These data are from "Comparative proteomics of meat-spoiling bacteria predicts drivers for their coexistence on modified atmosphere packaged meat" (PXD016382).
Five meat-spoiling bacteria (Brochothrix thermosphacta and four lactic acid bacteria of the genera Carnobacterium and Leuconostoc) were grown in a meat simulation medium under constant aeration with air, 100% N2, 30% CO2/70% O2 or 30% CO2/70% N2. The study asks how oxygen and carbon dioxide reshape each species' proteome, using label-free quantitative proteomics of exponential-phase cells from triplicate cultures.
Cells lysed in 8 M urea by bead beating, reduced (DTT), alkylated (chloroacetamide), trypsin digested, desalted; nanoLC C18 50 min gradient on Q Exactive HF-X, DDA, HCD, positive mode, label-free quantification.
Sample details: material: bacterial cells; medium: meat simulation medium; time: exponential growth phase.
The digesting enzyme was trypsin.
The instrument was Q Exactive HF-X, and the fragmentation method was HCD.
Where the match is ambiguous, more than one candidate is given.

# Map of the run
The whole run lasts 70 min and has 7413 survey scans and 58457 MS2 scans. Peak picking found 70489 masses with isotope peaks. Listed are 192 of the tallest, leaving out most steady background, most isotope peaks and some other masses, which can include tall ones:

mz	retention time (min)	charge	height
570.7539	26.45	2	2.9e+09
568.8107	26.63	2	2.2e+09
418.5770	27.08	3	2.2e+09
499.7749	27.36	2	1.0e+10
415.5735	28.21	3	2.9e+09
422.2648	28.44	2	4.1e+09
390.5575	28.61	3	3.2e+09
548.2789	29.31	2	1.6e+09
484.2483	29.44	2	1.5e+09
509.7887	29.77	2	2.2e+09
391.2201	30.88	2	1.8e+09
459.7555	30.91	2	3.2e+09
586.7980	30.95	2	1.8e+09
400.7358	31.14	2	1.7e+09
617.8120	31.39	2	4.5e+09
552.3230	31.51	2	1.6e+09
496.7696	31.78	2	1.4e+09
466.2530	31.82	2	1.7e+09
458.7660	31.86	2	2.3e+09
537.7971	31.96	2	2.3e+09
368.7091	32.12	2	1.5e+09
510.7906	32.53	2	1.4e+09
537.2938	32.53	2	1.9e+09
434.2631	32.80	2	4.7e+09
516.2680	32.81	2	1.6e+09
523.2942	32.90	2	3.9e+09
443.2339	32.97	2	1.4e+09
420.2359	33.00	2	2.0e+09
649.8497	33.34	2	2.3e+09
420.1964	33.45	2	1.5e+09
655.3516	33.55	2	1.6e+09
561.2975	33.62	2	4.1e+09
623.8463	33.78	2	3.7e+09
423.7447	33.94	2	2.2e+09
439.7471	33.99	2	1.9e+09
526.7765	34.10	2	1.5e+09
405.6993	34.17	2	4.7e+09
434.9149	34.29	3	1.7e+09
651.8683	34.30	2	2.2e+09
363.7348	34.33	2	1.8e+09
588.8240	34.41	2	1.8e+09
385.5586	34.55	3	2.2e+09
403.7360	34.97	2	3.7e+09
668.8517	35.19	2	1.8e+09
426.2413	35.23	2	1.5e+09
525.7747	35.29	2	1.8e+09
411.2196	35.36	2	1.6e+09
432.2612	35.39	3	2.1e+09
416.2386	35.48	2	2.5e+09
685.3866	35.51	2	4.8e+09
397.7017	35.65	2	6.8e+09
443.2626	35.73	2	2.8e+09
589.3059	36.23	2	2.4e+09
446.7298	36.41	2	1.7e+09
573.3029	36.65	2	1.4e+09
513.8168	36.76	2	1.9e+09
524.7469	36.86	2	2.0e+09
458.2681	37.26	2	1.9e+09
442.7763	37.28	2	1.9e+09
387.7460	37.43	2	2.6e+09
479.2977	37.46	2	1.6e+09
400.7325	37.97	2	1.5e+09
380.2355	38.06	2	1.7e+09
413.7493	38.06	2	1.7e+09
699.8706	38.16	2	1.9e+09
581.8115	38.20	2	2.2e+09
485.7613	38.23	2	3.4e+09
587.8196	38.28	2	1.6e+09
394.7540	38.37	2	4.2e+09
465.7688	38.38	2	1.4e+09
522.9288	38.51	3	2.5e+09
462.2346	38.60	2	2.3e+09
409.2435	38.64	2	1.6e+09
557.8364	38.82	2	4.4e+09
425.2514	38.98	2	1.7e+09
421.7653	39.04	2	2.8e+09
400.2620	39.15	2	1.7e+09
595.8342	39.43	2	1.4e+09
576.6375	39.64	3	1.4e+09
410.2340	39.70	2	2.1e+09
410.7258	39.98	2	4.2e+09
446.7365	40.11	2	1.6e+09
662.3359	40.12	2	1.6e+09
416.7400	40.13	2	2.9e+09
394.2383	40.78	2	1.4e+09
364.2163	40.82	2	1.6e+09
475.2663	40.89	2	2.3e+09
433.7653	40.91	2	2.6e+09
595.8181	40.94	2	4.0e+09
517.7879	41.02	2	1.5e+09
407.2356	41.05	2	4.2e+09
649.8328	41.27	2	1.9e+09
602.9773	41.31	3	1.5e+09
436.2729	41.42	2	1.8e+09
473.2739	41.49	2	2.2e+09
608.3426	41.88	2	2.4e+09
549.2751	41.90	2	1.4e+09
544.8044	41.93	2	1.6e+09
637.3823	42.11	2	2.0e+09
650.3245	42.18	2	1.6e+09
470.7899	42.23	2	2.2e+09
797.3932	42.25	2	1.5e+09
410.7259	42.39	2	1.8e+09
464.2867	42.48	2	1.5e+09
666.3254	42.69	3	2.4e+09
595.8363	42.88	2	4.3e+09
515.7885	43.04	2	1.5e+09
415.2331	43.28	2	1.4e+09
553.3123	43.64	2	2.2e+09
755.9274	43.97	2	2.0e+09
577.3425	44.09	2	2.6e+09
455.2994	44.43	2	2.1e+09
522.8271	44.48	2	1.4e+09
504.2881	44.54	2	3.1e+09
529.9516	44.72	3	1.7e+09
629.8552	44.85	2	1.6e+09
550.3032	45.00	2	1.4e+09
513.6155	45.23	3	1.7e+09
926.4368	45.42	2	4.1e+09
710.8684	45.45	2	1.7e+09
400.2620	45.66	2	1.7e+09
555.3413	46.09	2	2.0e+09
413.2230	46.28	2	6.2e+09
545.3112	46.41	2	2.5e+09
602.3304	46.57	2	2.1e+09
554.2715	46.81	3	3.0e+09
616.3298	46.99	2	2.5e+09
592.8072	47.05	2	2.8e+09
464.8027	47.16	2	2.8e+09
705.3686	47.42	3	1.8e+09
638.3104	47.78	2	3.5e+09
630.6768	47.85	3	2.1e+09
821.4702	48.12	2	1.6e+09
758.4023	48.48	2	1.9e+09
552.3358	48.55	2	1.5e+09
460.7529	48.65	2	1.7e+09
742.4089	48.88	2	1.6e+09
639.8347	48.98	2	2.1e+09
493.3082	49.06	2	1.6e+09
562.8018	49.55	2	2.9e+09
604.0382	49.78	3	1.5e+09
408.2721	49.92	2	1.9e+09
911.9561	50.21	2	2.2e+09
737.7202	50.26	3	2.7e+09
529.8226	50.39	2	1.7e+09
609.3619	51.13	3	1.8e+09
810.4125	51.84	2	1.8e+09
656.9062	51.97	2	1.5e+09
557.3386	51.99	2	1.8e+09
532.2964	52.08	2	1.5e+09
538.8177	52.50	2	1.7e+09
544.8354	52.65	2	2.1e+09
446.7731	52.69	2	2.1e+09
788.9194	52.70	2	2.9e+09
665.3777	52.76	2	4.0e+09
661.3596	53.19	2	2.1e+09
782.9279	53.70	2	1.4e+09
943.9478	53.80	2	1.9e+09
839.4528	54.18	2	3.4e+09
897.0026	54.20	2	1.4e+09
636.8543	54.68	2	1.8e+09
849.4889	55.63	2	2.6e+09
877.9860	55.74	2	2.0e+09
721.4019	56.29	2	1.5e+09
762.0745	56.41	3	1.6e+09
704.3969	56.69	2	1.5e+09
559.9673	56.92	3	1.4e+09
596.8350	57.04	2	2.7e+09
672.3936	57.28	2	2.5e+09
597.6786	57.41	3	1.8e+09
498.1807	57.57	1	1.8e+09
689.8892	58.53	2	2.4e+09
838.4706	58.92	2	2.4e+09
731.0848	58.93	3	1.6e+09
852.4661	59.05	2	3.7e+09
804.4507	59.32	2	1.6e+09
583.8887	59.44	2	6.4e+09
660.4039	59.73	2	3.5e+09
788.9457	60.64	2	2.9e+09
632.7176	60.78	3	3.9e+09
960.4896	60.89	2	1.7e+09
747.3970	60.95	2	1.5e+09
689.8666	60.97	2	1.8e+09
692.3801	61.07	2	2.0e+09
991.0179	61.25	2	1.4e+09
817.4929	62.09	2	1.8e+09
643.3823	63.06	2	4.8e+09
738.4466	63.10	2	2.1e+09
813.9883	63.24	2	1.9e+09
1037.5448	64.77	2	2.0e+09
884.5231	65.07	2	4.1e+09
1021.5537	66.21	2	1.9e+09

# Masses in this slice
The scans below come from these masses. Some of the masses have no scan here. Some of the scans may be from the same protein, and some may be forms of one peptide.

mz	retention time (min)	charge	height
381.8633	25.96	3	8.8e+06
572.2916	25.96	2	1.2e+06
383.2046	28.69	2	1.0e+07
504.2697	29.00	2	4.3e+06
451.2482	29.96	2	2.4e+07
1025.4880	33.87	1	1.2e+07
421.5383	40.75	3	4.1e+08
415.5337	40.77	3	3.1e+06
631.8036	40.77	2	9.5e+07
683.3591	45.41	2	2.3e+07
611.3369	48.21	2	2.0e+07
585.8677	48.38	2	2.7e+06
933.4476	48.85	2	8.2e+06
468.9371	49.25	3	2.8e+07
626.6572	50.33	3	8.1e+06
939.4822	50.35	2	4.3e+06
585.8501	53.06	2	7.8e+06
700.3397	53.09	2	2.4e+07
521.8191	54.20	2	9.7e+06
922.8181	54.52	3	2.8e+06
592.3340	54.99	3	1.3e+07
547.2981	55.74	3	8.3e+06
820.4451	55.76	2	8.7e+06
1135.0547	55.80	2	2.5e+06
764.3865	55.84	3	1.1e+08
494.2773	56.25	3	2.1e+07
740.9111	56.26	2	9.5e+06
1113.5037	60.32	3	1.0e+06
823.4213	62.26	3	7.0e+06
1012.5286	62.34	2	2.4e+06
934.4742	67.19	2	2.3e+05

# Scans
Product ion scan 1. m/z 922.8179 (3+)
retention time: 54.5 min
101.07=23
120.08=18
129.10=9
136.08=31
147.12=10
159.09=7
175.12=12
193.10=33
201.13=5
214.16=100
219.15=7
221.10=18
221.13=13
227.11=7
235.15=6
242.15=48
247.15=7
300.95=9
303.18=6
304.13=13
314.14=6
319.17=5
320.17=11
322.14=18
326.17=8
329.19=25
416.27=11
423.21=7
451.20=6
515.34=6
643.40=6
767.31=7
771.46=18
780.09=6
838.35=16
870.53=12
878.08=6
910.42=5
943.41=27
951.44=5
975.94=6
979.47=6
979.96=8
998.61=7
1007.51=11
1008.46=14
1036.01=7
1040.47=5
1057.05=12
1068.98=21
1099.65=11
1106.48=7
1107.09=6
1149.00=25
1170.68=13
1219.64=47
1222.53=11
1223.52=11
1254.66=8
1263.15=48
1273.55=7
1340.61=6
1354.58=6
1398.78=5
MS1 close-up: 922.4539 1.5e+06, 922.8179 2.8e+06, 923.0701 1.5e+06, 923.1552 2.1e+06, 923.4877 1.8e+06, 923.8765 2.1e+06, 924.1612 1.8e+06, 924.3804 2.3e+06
Proposed peptide: (cam)-ALSPEVVGEEHYEVATQVQQVLQR
Estimated confidence: fair
Peaks accounted for: {"101.07": "a1", "136.08": "Y immonium", "175.12": "y1", "201.13": "LS internal", "214.16": "a2", "227.11": "PE internal", "242.15": "b2", "303.18": "y2", "314.14": "SPE internal", "326.17": "PEV internal", "329.19": "b3", "416.27": "y3", "515.34": "y4", "643.40": "y5", "771.46": "y6", "870.53": "y7", "1007.51": "y17²⁺", "1057.05": "y18²⁺", "1099.65": "y9", "1170.68": "y10", "1219.64": "y21²⁺", "1263.15": "y22²⁺"}

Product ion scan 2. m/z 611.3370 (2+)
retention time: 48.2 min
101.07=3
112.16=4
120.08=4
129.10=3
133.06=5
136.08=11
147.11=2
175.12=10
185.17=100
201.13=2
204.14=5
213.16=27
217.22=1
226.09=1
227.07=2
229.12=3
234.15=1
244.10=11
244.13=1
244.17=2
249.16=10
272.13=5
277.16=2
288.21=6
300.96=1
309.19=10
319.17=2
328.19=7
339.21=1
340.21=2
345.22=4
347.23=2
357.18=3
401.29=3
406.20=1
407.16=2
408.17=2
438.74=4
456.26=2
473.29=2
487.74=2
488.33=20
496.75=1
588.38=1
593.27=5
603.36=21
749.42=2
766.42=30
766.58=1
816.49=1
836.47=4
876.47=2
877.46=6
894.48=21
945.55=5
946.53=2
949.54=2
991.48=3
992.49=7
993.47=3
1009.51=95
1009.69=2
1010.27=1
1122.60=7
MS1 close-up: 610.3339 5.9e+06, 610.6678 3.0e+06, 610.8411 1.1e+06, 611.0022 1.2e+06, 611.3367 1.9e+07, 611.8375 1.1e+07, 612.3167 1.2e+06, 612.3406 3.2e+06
Proposed peptide: VIDQYDSLLR
Estimated confidence: firm
Peaks accounted for: {"101.07": "Q immonium", "136.08": "Y immonium", "175.12": "y1", "185.17": "a2", "201.13": "SL internal", "213.16": "b2", "229.12": "ID internal", "244.10": "DQ internal", "288.21": "y2", "328.19": "b3", "357.18": "IDQ internal", "401.29": "y3", "407.16": "DQY internal", "438.74": "y7-H2O²⁺", "456.26": "b4", "488.33": "y4", "496.75": "y8-NH3²⁺", "603.36": "y5", "766.42": "y6", "876.47": "y7-H2O", "877.46": "y7-NH3", "894.48": "y7", "992.49": "y8-NH3", "1009.51": "y8", "1122.60": "y9"}

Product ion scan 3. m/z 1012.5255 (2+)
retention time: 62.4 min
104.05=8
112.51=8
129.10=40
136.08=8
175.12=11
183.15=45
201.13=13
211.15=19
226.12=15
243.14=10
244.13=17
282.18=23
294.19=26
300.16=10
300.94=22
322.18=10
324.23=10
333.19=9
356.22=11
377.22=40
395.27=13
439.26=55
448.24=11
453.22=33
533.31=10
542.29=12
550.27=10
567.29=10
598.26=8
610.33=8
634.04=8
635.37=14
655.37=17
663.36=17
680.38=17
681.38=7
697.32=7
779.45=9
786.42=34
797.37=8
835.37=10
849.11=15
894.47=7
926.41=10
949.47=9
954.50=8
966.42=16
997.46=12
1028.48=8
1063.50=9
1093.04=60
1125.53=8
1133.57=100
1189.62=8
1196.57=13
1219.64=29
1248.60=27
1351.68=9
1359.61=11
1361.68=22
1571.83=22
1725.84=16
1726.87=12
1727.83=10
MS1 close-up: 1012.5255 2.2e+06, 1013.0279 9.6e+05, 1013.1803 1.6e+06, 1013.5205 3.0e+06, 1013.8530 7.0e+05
Proposed peptide: (pyro)-QPLMPILDPSPFSGEEKR
Estimated confidence: good
Peaks accounted for: {"104.05": "M immonium", "175.12": "y1", "294.19": "a3", "322.18": "b3", "324.23": "PIL internal", "439.26": "PILD internal", "453.22": "b4", "550.27": "b5", "567.29": "y10²⁺", "663.36": "b6", "786.42": "y14²⁺", "1133.57": "y10", "1248.60": "y11", "1361.68": "y12", "1571.83": "y14"}

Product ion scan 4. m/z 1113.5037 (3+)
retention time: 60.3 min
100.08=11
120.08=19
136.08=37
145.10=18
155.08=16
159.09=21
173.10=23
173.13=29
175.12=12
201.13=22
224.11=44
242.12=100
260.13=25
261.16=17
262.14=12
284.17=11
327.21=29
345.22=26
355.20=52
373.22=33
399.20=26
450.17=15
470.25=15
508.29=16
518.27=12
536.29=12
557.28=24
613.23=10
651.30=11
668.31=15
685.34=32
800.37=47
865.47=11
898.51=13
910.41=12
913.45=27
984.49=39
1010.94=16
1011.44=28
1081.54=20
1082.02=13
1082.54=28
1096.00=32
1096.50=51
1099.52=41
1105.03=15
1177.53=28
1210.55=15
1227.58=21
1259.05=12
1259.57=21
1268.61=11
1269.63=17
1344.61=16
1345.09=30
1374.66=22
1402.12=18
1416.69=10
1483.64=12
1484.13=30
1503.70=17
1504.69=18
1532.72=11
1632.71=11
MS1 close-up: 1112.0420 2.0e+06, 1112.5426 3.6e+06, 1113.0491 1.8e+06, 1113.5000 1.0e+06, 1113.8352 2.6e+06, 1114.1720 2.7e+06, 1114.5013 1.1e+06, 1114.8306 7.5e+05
Proposed peptide: ATSLYDGNYYGISDWEEFQDALDQSAHDK
Estimated confidence: firm
Peaks accounted for: {"120.08": "F immonium", "136.08": "Y immonium", "145.10": "a2", "155.08": "b2-H2O", "159.09": "W immonium", "173.10": "b2", "173.13": "SL-CO internal", "201.13": "SL internal", "242.12": "b3-H2O", "260.13": "b3", "262.14": "y2", "345.22": "a4", "355.20": "b4-H2O", "373.22": "b4", "399.20": "y3", "450.17": "YDGN internal", "470.25": "y4", "508.29": "a5", "518.27": "b5-H2O", "536.29": "b5", "557.28": "y5", "651.30": "b6", "668.31": "y6-NH3", "685.34": "y6", "800.37": "y7", "913.45": "y8", "984.49": "y9", "1010.94": "y17²⁺", "1011.44": "y17²⁺ 13C", "1096.00": "y19²⁺", "1096.50": "y19²⁺ 13C", "1099.52": "y10", "1177.53": "y20²⁺", "1210.55": "y11-NH3", "1227.58": "y11", "1259.05": "y21²⁺", "1259.57": "y21²⁺ 13C", "1344.61": "y23²⁺", "1374.66": "y12", "1402.12": "y24²⁺", "1483.64": "y25²⁺", "1484.13": "y25²⁺ 13C", "1503.70": "y13", "1504.69": "y13 13C"}

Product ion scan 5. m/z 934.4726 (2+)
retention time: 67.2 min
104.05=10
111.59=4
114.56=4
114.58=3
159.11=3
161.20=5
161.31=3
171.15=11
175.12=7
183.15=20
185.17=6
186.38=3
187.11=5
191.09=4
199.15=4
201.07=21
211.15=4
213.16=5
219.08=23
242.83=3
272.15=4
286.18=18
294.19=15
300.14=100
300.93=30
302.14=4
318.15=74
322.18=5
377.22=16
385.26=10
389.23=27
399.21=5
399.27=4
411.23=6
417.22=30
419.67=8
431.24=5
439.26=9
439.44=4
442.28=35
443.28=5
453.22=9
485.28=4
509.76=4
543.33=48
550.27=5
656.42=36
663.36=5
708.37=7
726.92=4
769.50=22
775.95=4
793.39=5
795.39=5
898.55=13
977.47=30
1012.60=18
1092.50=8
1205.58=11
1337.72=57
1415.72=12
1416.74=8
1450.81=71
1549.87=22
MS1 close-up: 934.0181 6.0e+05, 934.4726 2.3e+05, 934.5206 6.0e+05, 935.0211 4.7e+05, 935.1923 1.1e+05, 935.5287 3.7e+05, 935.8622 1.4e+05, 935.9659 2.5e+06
Relative to scan 3, the neutral mass is about 156.11 Da lighter. The peaks in common include scan 3's b3, b4, b5 and b6. Shifted by that mass, divided by the ion's charge: that scan's y10 to 977.47 (y9 here), y11 to 1092.50 (y10 here), y12 to 1205.58 (y11 here), y14 to 1415.72 (y13 here), y14²⁺ to 708.37 (y13²⁺ here).
Proposed peptide: (pyro)-QPLMPILDPSPFSGEEK
Estimated confidence: good
Peaks accounted for: {"104.05": "M immonium", "191.09": "b2-H2O", "294.19": "a3", "322.18": "b3", "453.22": "b4", "550.27": "b5", "663.36": "b6", "708.37": "y13²⁺", "793.39": "y7", "977.47": "y9", "1092.50": "y10", "1205.58": "y11", "1415.72": "y13"}

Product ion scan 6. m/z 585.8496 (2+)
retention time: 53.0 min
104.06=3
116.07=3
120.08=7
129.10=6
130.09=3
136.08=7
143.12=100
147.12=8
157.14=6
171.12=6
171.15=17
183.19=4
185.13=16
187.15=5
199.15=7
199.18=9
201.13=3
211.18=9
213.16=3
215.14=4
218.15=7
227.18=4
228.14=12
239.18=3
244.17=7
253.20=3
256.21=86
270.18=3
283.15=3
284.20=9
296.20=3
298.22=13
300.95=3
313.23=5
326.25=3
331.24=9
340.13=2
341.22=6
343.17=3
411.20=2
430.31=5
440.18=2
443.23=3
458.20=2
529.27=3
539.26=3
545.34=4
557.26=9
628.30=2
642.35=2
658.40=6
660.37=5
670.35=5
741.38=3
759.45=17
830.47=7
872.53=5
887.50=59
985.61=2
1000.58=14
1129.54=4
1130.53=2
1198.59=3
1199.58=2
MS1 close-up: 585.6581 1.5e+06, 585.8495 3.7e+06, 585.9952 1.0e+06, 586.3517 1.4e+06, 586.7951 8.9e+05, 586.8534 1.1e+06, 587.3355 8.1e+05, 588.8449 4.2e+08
Proposed peptide: (cam)-LLGGIDDVIAK
Estimated confidence: good
Peaks accounted for: {"129.10": "y1-H2O", "130.09": "y1-NH3", "143.12": "a1", "147.12": "y1", "157.14": "IA-CO internal", "171.12": "b1", "185.13": "IA internal", "201.13": "y2-NH3", "213.16": "VI internal", "218.15": "y2", "228.14": "LGG internal", "256.21": "a2", "284.20": "b2", "313.23": "a3", "331.24": "y3", "341.22": "b3", "343.17": "GGID internal", "430.31": "y4", "545.34": "y5", "642.35": "y6-H2O", "660.37": "y6", "741.38": "b7", "830.47": "y8", "887.50": "y9", "1000.58": "y10"}

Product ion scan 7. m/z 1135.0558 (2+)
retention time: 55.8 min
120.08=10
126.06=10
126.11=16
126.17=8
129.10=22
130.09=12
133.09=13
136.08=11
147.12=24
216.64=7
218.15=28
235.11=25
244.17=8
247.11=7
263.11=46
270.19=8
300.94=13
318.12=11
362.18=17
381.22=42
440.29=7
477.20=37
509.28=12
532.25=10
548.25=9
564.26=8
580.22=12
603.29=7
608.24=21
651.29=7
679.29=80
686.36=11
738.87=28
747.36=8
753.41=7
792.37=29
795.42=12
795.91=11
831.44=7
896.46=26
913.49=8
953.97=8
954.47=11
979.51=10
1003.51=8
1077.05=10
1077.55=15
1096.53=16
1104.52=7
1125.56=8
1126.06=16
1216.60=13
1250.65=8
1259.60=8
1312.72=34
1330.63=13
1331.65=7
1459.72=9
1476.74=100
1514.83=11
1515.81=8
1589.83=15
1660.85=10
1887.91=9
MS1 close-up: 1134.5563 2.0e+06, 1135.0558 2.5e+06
Proposed peptide: DFVDMALPEDRPEMLQYAK picked at isotope +1
Estimated confidence: firm
Peaks accounted for: {"120.08": "F immonium", "129.10": "y1-H2O", "130.09": "y1-NH3", "136.08": "Y immonium", "147.12": "y1", "218.15": "y2", "235.11": "a2", "263.11": "b2", "318.12": "DMA internal", "362.18": "b3", "381.22": "y3", "477.20": "b4", "509.28": "y4", "608.24": "b5", "651.29": "a6", "679.29": "b6", "738.87": "y12²⁺", "753.41": "y6", "792.37": "b7", "795.42": "y13²⁺", "896.46": "y15²⁺", "953.97": "y16²⁺", "954.47": "y16²⁺ 13C", "979.51": "y8", "1003.51": "y17²⁺", "1077.05": "y18²⁺", "1077.55": "y18²⁺ 13C", "1125.56": "prec-H2O²⁺", "1126.06": "prec-H2O²⁺ 13C", "1459.72": "y12-NH3", "1476.74": "y12", "1589.83": "y13", "1660.85": "y14", "1887.91": "b16"}

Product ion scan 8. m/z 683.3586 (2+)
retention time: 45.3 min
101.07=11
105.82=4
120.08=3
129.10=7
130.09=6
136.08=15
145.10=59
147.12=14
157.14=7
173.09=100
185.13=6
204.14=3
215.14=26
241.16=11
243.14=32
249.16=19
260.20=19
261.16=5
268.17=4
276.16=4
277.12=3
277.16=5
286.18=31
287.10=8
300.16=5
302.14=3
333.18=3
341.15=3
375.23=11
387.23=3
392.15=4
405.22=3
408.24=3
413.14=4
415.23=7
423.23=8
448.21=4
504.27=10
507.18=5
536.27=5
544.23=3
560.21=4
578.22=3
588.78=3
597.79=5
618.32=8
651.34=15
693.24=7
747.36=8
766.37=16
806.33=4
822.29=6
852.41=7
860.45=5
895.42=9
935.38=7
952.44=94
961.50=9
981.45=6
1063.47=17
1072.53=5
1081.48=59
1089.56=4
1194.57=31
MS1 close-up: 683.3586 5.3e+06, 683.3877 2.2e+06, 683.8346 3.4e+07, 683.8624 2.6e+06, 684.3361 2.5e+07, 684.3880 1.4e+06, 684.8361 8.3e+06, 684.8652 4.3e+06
Proposed peptide: YLQTIEGLDEGK
Estimated confidence: good
Peaks accounted for: {"101.07": "Q immonium", "129.10": "y1-H2O", "130.09": "y1-NH3", "136.08": "Y immonium", "147.12": "y1", "204.14": "y2", "249.16": "a2", "277.16": "b2", "333.18": "y3", "405.22": "b3", "448.21": "y4", "536.27": "y10-H2O²⁺", "618.32": "y6", "747.36": "y7", "860.45": "y8", "961.50": "y9", "1072.53": "y10-NH3", "1089.56": "y10"}
Another precursor seems to contribute: TALEGEDFEDIK (2+), giving b2 173.09, y2 260.20, b3 286.18, y3 375.23, y4 504.27, y5 651.34, y6 766.37, y7 895.42, y8 952.44, y9 1081.48, y10 1194.57

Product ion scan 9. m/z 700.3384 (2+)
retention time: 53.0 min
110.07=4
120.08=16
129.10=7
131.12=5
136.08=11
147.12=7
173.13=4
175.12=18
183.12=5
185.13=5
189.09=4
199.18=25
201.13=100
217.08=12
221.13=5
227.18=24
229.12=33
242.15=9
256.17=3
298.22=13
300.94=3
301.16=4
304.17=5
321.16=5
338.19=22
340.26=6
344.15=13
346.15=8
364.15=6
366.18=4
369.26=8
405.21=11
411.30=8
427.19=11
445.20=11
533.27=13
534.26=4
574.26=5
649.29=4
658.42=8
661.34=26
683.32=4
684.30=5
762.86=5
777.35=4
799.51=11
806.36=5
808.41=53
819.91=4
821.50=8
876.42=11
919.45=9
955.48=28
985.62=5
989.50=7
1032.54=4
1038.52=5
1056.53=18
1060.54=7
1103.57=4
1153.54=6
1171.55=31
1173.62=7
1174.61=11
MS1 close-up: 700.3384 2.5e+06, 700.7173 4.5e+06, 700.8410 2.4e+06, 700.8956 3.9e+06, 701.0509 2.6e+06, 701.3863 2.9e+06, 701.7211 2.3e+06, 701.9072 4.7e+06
Proposed peptide: DIDTFFQQTER
Estimated confidence: firm
Peaks accounted for: {"120.08": "F immonium", "175.12": "y1", "189.09": "DT-CO internal", "201.13": "a2", "217.08": "DT internal", "229.12": "b2", "304.17": "y2", "344.15": "b3", "346.15": "DTF-H2O internal", "364.15": "DTF internal", "405.21": "y3", "427.19": "b4-H2O", "445.20": "b4", "533.27": "y4", "574.26": "b5-H2O", "661.34": "y5", "808.41": "y6", "955.48": "y7", "1038.52": "y8-H2O", "1056.53": "y8", "1153.54": "y9-H2O", "1171.55": "y9"}
Another precursor seems to contribute: LILAIVQDQDSGK (2+), giving y1 147.12, b2 227.18, b3 340.26, b4 411.30, y5 534.26, y6 649.29, y7 777.35, y8 876.42, y9 989.50, y10 1060.54

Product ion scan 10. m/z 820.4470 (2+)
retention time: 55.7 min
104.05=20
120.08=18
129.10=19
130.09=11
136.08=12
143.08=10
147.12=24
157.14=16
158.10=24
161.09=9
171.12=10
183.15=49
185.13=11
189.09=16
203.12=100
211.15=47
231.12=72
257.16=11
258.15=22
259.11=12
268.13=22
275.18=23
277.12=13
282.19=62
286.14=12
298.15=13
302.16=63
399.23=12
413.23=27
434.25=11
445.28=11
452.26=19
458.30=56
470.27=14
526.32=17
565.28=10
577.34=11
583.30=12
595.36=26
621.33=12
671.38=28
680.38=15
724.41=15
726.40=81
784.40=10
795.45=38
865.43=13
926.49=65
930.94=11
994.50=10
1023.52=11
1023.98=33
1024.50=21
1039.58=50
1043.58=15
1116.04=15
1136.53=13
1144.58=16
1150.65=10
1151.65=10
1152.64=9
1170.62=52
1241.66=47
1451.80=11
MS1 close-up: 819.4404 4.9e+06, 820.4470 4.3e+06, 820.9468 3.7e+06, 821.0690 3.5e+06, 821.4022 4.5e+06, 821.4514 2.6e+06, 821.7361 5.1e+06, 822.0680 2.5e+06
Proposed peptide: STPLAMLMAEHPTLK
Estimated confidence: firm
Peaks accounted for: {"104.05": "M immonium", "129.10": "y1-H2O", "130.09": "y1-NH3", "147.12": "y1", "157.14": "LA-CO internal", "161.09": "a2", "183.15": "PL-CO internal", "185.13": "LA internal", "189.09": "b2", "211.15": "PL internal", "258.15": "a3", "268.13": "b3-H2O", "282.19": "PLA internal", "286.14": "b3", "399.23": "b4", "413.23": "PLAM internal", "452.26": "b5-H2O", "458.30": "y4", "470.27": "b5", "526.32": "PLAML internal", "583.30": "b6-H2O", "595.36": "y5", "621.33": "y11²⁺", "724.41": "y6", "726.40": "y13²⁺", "795.45": "y7", "926.49": "y8", "1039.58": "y9", "1170.62": "y10", "1241.66": "y11", "1451.80": "y13"}

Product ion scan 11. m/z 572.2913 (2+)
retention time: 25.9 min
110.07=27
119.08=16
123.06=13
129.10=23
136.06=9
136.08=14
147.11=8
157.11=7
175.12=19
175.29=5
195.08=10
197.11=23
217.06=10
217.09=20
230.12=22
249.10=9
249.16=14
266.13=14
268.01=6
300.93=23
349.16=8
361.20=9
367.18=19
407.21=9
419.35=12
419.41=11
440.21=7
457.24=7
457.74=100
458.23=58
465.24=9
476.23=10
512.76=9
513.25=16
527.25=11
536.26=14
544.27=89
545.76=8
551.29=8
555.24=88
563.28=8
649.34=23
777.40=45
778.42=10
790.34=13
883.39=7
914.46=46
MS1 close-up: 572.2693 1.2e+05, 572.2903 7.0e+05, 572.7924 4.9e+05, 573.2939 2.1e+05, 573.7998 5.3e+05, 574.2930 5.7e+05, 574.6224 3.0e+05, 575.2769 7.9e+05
Proposed peptide: TQHQIEMTR
Estimated confidence: firm
Peaks accounted for: {"110.07": "H immonium", "157.11": "y1-H2O", "175.12": "y1", "230.12": "b2", "349.16": "b3-H2O", "367.18": "b3", "407.21": "y3", "457.74": "y7²⁺", "476.23": "b8-H2O²⁺", "512.76": "y8-H2O²⁺", "513.25": "y8-NH3²⁺", "536.26": "y4", "563.28": "prec-H2O²⁺", "649.34": "y5", "777.40": "y6", "914.46": "y7"}

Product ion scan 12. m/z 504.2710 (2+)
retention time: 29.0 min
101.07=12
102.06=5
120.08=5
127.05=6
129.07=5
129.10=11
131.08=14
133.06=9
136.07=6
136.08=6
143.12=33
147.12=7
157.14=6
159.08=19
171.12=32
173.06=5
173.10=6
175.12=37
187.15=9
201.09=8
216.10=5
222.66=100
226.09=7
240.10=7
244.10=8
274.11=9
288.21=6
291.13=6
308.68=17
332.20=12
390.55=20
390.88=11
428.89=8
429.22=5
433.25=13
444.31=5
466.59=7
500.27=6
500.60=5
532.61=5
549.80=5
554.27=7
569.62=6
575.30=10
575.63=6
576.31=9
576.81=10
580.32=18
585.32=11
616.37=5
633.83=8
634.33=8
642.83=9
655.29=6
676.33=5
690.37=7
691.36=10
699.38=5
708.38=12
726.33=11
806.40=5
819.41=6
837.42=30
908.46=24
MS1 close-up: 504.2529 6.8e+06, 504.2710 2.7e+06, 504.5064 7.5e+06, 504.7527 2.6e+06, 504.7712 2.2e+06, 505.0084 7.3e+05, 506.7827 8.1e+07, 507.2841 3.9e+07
Proposed peptide: VAEQFTGQK
Estimated confidence: firm
Peaks accounted for: {"101.07": "Q immonium", "102.06": "E immonium", "120.08": "F immonium", "129.10": "y1-H2O", "143.12": "a2", "147.12": "y1", "171.12": "b2", "332.20": "y3", "433.25": "y4", "575.30": "b5", "580.32": "y5", "690.37": "y6-H2O", "708.38": "y6", "819.41": "y7-H2O", "837.42": "y7", "908.46": "y8"}

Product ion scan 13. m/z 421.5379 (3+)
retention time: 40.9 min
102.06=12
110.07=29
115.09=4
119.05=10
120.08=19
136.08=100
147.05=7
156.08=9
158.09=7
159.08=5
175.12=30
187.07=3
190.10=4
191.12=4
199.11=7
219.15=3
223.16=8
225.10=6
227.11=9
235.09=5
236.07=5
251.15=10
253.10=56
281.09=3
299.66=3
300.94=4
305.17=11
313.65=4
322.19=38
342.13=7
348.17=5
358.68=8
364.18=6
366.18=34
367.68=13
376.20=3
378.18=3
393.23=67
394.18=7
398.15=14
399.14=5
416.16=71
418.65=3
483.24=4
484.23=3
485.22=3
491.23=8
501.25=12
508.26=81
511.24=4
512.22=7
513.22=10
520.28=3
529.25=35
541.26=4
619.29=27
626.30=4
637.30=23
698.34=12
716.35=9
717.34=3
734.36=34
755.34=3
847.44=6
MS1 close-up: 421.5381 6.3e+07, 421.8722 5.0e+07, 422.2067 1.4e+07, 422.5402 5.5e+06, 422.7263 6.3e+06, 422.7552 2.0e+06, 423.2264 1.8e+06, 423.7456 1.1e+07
Proposed peptide: YDHLPEDAFR
Estimated confidence: firm
Peaks accounted for: {"102.06": "E immonium", "110.07": "H immonium", "120.08": "F immonium", "136.08": "Y immonium", "158.09": "y1-NH3", "159.08": "DA-CO internal", "175.12": "y1", "187.07": "DA internal", "199.11": "PE-CO internal", "223.16": "HL-CO internal", "225.10": "DH-CO internal", "227.11": "PE internal", "251.15": "HL internal", "253.10": "DH internal", "305.17": "y2-NH3", "313.65": "b5²⁺", "322.19": "y2", "342.13": "PED internal", "358.68": "y6-H2O²⁺", "366.18": "DHL internal", "367.68": "y6²⁺", "376.20": "y3-NH3", "378.18": "b6²⁺", "393.23": "y3", "398.15": "b3-H2O", "416.16": "b3", "491.23": "y4-NH3", "501.25": "a4", "508.26": "y4", "511.24": "b4-H2O", "529.25": "b4", "541.26": "y9-H2O²⁺", "619.29": "y5-H2O", "626.30": "b5", "637.30": "y5", "716.35": "y6-H2O", "717.34": "y6-NH3", "734.36": "y6", "755.34": "b6", "847.44": "y7"}

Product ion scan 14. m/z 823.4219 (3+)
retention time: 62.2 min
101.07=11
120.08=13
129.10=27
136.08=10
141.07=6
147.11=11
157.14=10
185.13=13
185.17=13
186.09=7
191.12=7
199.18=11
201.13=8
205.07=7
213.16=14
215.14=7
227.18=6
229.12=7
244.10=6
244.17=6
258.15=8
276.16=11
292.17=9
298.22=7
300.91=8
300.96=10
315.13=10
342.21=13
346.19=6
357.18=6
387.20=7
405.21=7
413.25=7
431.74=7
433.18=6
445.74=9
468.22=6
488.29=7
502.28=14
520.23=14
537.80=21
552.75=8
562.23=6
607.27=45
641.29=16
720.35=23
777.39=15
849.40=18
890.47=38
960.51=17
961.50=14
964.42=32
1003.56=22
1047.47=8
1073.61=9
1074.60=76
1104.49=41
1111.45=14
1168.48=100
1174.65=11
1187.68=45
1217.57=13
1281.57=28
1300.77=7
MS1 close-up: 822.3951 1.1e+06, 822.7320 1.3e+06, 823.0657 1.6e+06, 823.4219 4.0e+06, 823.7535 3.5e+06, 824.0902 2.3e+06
Proposed peptide: YKELQDIIAILGM(ox)DEISDEEK
Estimated confidence: firm
Peaks accounted for: {"101.07": "Q immonium", "129.10": "y1-H2O", "136.08": "Y immonium", "147.11": "y1", "157.14": "IA-CO internal", "185.13": "IA internal", "199.18": "II-CO internal", "201.13": "IS internal", "205.07": "GM(ox) internal", "227.18": "II internal", "229.12": "DI internal", "244.10": "QD internal", "258.15": "y2-H2O", "276.16": "y2", "292.17": "b2", "298.22": "IIA internal", "342.21": "DII internal", "357.18": "LQD internal", "387.20": "y3-H2O", "405.21": "y3", "413.25": "DIIA internal", "433.18": "LGM(ox)D internal", "445.74": "b7²⁺", "502.28": "b8²⁺", "520.23": "y4", "537.80": "b9²⁺", "607.27": "y5", "641.29": "y11²⁺", "720.35": "y6", "777.39": "b6", "849.40": "y7", "890.47": "b7", "964.42": "y8", "1003.56": "b8", "1074.60": "b9", "1104.49": "y10-CH4SO", "1111.45": "y9", "1168.48": "y10", "1187.68": "b10", "1217.57": "y11-CH4SO", "1281.57": "y11", "1300.77": "b11"}

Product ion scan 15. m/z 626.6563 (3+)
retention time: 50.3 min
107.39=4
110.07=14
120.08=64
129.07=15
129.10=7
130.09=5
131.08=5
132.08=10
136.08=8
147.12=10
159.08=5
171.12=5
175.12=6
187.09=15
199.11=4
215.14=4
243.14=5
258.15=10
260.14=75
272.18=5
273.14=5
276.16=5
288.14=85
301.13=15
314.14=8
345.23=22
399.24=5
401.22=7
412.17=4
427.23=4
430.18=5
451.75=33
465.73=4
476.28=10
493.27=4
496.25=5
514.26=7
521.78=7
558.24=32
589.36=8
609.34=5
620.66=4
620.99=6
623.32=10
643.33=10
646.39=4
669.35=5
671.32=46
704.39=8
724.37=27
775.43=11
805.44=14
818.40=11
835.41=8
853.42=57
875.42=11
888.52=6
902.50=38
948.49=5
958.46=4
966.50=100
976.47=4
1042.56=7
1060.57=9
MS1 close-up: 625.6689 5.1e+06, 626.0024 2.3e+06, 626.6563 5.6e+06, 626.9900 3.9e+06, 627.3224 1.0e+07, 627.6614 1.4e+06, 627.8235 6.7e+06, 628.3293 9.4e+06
Proposed peptide: HYEQLFGTPTDISIEK
Estimated confidence: firm
Peaks accounted for: {"110.07": "H immonium", "120.08": "F immonium", "129.10": "y1-H2O", "130.09": "y1-NH3", "136.08": "Y immonium", "147.12": "y1", "258.15": "y2-H2O", "273.14": "a2", "276.16": "y2", "301.13": "b2", "314.14": "PTD internal", "412.17": "b3-H2O", "427.23": "PTDI internal", "430.18": "b3", "451.75": "y8²⁺", "476.28": "y4", "493.27": "y9-H2O²⁺", "514.26": "PTDIS internal", "521.78": "y10-H2O²⁺", "558.24": "b4", "589.36": "y5", "620.66": "prec-H2O³⁺", "620.99": "prec-NH3³⁺", "643.33": "a5", "671.32": "b5", "704.39": "y6", "805.44": "y7", "818.40": "b6", "875.42": "b7", "902.50": "y8", "958.46": "b8-H2O", "976.47": "b8", "1042.56": "y10-H2O", "1060.57": "y10"}

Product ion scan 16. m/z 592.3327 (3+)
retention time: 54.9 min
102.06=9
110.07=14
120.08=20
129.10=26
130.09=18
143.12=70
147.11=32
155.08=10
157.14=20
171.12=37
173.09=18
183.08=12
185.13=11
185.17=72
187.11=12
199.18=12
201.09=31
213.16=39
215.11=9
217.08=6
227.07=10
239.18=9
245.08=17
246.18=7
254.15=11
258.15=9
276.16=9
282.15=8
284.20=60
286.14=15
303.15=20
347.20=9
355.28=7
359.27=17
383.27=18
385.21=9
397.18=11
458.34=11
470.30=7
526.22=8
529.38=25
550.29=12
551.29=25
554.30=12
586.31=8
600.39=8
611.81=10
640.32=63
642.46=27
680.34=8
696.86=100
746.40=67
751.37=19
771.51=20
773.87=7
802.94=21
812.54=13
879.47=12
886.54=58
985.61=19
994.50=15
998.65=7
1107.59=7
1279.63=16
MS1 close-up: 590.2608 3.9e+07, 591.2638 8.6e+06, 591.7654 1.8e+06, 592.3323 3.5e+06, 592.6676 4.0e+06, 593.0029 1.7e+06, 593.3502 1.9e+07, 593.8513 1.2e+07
Proposed peptide: GLIVIGDLDKAEGFAEK
Estimated confidence: firm
Peaks accounted for: {"102.06": "E immonium", "120.08": "F immonium", "129.10": "y1-H2O", "130.09": "y1-NH3", "143.12": "a2", "147.11": "y1", "171.12": "b2", "173.09": "AE-CO internal", "183.08": "AE-H2O internal", "185.17": "IV-CO internal", "201.09": "AE internal", "213.16": "IV internal", "258.15": "y2-H2O", "276.16": "y2", "284.20": "b3", "286.14": "IGD internal", "347.20": "y3", "355.28": "a4", "383.27": "b4", "385.21": "VIGD internal", "551.29": "y5", "554.30": "y10²⁺", "611.81": "y11²⁺", "640.32": "y12²⁺", "680.34": "y6", "696.86": "y13²⁺", "746.40": "y14²⁺", "751.37": "y7", "802.94": "y15²⁺", "879.47": "y8", "994.50": "y9", "1107.59": "y10", "1279.63": "y12"}

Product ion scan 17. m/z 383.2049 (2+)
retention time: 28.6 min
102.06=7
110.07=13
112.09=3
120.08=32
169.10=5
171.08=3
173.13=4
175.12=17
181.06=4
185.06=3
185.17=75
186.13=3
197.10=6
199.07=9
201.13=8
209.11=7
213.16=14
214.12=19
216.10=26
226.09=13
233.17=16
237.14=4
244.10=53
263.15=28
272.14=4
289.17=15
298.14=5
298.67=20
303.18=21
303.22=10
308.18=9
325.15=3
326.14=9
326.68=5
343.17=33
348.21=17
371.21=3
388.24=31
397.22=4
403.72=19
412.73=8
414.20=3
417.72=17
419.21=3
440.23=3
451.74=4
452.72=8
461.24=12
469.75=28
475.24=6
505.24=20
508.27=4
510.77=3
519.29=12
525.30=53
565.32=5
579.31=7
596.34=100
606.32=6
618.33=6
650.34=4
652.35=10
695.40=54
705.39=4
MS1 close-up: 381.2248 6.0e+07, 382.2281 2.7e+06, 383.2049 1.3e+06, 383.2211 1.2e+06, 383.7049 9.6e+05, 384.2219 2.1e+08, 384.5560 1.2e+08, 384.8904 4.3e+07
Proposed peptide: no peptide assigned

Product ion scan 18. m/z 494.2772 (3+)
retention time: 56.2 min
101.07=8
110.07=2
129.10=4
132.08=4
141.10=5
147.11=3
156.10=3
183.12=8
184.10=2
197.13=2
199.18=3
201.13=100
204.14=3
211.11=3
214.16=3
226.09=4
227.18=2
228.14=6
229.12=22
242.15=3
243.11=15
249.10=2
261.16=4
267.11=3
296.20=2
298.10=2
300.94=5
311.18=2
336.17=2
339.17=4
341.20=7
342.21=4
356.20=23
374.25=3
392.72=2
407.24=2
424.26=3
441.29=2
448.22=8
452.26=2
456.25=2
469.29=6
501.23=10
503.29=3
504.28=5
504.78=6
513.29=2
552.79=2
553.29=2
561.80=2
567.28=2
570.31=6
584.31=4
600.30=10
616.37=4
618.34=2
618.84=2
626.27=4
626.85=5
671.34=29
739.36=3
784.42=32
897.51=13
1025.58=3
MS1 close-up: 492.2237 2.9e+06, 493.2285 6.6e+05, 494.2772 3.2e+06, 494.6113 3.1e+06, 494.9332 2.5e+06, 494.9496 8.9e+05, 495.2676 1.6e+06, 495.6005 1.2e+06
Proposed peptide: DLLNQIIAVC(cam)HGK
Estimated confidence: firm
Peaks accounted for: {"101.07": "Q immonium", "110.07": "H immonium", "129.10": "y1-H2O", "147.11": "y1", "199.18": "LL-CO internal", "201.13": "a2", "204.14": "y2", "211.11": "b2-H2O", "214.16": "QI-CO internal", "227.18": "LL internal", "228.14": "LN internal", "229.12": "b2", "242.15": "QI internal", "243.11": "NQ internal", "298.10": "C(cam)H internal", "336.17": "y6²⁺", "341.20": "y3", "342.21": "b3", "356.20": "LNQ internal", "392.72": "y7²⁺", "456.25": "b4", "469.29": "LLNQ internal", "501.23": "y4", "504.78": "y9-NH3²⁺", "513.29": "y9²⁺", "561.80": "y10-NH3²⁺", "567.28": "b5-NH3", "570.31": "y10²⁺", "584.31": "b5", "600.30": "y5", "618.34": "y11-NH3²⁺", "626.85": "y11²⁺", "671.34": "y6", "784.42": "y7", "897.51": "y8", "1025.58": "y9"}

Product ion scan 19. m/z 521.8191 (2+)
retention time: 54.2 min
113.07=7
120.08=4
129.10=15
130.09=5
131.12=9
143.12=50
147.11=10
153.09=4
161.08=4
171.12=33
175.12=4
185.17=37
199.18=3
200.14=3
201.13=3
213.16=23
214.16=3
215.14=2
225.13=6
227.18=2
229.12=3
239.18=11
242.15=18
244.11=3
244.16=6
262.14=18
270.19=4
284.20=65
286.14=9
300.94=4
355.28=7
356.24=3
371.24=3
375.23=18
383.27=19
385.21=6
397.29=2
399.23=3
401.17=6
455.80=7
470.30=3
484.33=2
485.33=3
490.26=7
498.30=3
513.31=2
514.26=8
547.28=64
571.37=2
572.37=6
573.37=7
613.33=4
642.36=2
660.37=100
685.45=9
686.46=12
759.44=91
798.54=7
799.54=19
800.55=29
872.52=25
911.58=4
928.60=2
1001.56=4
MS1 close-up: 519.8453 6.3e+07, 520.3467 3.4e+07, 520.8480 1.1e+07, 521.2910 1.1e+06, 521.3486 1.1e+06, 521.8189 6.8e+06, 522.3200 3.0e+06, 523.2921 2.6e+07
Relative to scan 16, this peptide measures about 732.35 Da lighter. Shared peaks include that scan's b2, b3, b4 and y1. Moved by the same mass: scan 16's y9 to 262.14 (y2 here), y10 to 375.23 (y3 here), y12 to 547.28 (y5 here).
Proposed peptide: GLIVIGDLDK
Estimated confidence: firm
Peaks accounted for: {"129.10": "y1-H2O", "130.09": "y1-NH3", "143.12": "a2", "147.11": "y1", "171.12": "b2", "185.17": "IV-CO internal", "199.18": "LI-CO internal", "201.13": "DL-CO internal", "213.16": "IV internal", "227.18": "LI internal", "229.12": "DL internal", "262.14": "y2", "270.19": "VIG internal", "284.20": "b3", "286.14": "IGD internal", "375.23": "y3", "383.27": "b4", "385.21": "VIGD internal", "399.23": "IGDL internal", "401.17": "GDLD internal", "490.26": "y4", "547.28": "y5", "642.36": "y6-H2O", "660.37": "y6", "759.44": "y7", "872.52": "y8"}

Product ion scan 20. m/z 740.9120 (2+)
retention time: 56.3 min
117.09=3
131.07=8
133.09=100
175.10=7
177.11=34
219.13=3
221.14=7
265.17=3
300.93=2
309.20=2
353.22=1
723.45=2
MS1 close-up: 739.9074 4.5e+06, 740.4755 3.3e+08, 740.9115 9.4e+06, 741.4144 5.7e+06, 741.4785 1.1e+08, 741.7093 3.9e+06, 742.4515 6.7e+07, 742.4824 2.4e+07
Proposed peptide: DLLNQIIAVC(cam)HGK
Estimated confidence: tentative
Peaks accounted for: no assignments

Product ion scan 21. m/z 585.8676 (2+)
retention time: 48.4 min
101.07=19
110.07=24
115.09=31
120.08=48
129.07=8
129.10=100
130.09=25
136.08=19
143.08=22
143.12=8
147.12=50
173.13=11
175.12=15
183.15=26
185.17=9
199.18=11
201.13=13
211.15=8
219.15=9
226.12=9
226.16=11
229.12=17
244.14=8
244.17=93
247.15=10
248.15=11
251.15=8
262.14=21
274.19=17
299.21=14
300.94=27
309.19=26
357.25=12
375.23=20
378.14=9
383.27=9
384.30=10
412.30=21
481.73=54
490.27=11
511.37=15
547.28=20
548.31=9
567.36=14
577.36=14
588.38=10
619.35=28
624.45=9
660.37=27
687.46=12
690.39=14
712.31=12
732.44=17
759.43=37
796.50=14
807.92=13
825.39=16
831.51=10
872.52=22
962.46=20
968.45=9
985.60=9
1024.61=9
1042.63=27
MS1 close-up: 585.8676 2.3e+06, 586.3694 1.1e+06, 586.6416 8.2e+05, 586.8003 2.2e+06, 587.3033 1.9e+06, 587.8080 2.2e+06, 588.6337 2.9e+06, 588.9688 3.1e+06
Against scan 19, this peptide measures about 128.10 Da heavier. The peaks in common include that scan's y1, y2, y3, y5, y6, y7 and y8. Shifted by that mass: scan 19's b2 to 299.21 (b3 here), b3 to 412.30 (b4 here), b4 to 511.37 (b5 here).
Proposed peptide: KGLIVIGDLDK
Estimated confidence: firm
Peaks accounted for: {"129.10": "y1-H2O", "130.09": "y1-NH3", "147.12": "y1", "262.14": "y2", "299.21": "b3", "375.23": "y3", "383.27": "GLIV internal", "384.30": "a4", "412.30": "b4", "511.37": "b5", "547.28": "y5", "577.36": "prec-NH3²⁺", "624.45": "b6", "660.37": "y6", "759.43": "y7", "796.50": "b8", "872.52": "y8", "985.60": "y9", "1042.63": "y10"}

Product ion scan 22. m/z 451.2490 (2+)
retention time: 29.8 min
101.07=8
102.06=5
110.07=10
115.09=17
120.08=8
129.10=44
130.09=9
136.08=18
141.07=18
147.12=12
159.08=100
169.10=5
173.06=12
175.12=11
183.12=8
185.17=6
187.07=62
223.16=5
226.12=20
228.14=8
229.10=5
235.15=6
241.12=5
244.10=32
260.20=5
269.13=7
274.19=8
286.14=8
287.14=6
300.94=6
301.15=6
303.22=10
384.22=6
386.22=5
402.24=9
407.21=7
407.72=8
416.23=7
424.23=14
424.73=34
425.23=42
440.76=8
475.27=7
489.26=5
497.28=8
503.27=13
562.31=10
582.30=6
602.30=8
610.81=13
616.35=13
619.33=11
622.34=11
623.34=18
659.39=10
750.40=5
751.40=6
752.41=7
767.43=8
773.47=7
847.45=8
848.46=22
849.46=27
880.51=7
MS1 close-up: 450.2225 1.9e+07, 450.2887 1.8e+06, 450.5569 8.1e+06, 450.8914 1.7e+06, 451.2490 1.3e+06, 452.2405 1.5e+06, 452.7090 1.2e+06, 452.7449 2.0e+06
Proposed peptide: DAVISPGSR
Estimated confidence: fair
Peaks accounted for: {"159.08": "a2", "175.12": "y1", "187.07": "b2", "286.14": "b3", "416.23": "y4", "503.27": "y5", "616.35": "y6", "622.34": "b7-H2O"}

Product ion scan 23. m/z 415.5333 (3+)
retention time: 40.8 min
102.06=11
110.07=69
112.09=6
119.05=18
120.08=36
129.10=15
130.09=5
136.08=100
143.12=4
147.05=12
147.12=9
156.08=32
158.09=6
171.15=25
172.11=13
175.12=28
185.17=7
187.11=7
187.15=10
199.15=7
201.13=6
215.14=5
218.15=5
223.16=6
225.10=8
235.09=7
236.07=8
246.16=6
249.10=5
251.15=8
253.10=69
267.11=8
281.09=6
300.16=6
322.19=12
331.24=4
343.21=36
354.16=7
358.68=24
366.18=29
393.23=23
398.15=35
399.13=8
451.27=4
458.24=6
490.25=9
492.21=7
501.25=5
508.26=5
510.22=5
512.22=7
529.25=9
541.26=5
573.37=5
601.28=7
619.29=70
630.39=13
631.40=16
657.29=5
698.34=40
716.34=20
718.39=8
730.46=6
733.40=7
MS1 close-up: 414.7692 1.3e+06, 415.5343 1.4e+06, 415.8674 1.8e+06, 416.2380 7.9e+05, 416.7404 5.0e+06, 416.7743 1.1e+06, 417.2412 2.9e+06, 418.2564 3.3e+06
Relative to scan 13, the neutral mass is about 18.01 Da lighter. Shared peaks include that scan's b4, y1, y2, y3 and y4. Moved by the same mass, divided by the ion's charge: scan 13's y5 to 619.29, y6 to 716.34, y6²⁺ to 358.68.
Proposed peptide: YDHLPE(-h2o)DAFR
Estimated confidence: tentative
Close rivals: YDHLPED(-h2o)AFR (tentative)
Peaks accounted for, assuming the first: {"110.07": "H immonium", "112.09": "R-NH3 immonium", "120.08": "F immonium", "136.08": "Y immonium", "158.09": "y1-NH3", "175.12": "y1", "223.16": "HL-CO internal", "225.10": "DH-CO internal", "251.15": "HL internal", "253.10": "DH internal", "322.19": "y2", "358.68": "y6²⁺", "366.18": "DHL internal", "393.23": "y3", "398.15": "b3-H2O", "490.25": "y4-H2O", "501.25": "a4", "508.26": "y4", "529.25": "b4", "541.26": "y9²⁺", "601.28": "y5-H2O", "619.29": "y5", "698.34": "y6-H2O", "716.34": "y6"}

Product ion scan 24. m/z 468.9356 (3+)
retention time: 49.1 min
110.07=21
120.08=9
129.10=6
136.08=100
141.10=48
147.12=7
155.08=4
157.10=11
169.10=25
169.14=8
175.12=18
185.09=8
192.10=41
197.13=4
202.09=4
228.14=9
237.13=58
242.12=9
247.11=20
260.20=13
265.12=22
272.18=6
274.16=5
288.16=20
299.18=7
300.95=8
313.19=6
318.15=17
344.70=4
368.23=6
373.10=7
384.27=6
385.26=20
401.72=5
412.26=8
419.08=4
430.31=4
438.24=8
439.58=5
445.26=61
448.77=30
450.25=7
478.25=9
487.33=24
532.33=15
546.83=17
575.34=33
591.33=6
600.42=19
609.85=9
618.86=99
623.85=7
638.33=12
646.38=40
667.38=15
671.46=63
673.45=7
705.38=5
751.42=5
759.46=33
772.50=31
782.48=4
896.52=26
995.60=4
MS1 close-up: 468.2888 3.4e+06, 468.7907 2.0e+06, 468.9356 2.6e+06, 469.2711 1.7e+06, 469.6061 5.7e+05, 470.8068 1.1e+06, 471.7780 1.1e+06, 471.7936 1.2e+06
Proposed peptide: APSGPVHLNFPLR
Estimated confidence: firm
Peaks accounted for: {"110.07": "H immonium", "120.08": "F immonium", "141.10": "a2", "155.08": "GP internal", "157.10": "PS-CO internal", "169.10": "b2", "169.14": "PV-CO internal", "175.12": "y1", "185.09": "PS internal", "197.13": "PV internal", "228.14": "a3", "242.12": "PSG internal", "368.23": "y3-NH3", "385.26": "y3", "438.24": "PSGPV internal", "445.26": "y12³⁺", "448.77": "y7²⁺", "532.33": "y4", "546.83": "y9²⁺", "575.34": "y10²⁺", "609.85": "y11-H2O²⁺", "618.86": "y11²⁺", "646.38": "y5", "667.38": "y12²⁺", "759.46": "y6", "896.52": "y7", "995.60": "y8"}

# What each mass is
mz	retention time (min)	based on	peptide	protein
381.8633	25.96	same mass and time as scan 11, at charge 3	TQHQIEMTR	menD
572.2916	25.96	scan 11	TQHQIEMTR	menD
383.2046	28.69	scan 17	unlabelled	-
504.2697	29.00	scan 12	VAEQFTGQK	atpD
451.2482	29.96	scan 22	DAVISPGSR (uncertain)	menD, if the peptide is right
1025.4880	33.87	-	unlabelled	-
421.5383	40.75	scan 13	YDHLPEDAFR	atpD
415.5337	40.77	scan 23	YDHLPE(-h2o)DAFR (site uncertain)	atpD
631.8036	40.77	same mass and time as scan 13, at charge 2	YDHLPEDAFR	atpD
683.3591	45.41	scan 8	YLQTIEGLDEGK	menD
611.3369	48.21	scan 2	VIDQYDSLLR	menD
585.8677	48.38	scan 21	KGLIVIGDLDK	menD
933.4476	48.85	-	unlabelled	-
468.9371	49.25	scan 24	APSGPVHLNFPLR	menD
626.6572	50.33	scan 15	HYEQLFGTPTDISIEK	menD
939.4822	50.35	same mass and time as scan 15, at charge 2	HYEQLFGTPTDISIEK	menD
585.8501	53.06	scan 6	(cam)-LLGGIDDVIAK	atpD
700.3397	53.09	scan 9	DIDTFFQQTER	menD
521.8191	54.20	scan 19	GLIVIGDLDK	menD
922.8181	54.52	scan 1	(cam)-ALSPEVVGEEHYEVATQVQQVLQR (uncertain)	atpD, if the peptide is right
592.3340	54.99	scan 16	GLIVIGDLDKAEGFAEK	menD
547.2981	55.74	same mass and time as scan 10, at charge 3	STPLAMLMAEHPTLK	menD
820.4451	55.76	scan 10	STPLAMLMAEHPTLK	menD
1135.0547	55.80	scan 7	DFVDMALPEDRPEMLQYAK picked at isotope +1	menD
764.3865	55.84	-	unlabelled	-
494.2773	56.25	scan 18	DLLNQIIAVC(cam)HGK	menD
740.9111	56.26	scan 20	DLLNQIIAVC(cam)HGK (uncertain)	menD, if the peptide is right
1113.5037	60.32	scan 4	ATSLYDGNYYGISDWEEFQDALDQSAHDK	menD
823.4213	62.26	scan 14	YKELQDIIAILGM(ox)DEISDEEK	atpD
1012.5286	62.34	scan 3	(pyro)-QPLMPILDPSPFSGEEKR	menD
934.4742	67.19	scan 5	(pyro)-QPLMPILDPSPFSGEEK	menD

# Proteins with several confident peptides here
- Scans 2, 3, 4, 5, 7, 8, 9, 10, 11, 15, 16, 18, 19, 21 and 24: 15 peptides of 2-succinyl-5-enolpyruvyl-6-hydroxy-3-cyclohexene-1-carboxylate synthase (menD, A0A1D2LSD9). These scans cover residues 2-10, 35-49, 133-151, 164-194, 209-239, 269-278, 377-388, 413-423 and 503-547 of its 581 residues. Scans 20 and 22 may belong here too.
- Scans 6, 12, 13, 14 and 23: 4 peptides of ATP synthase subunit beta (atpD, A0A2X0QPK8). These scans cover residues 380-400, 419-427 and 448-468 of its 476 residues. Scan 1 may belong here too.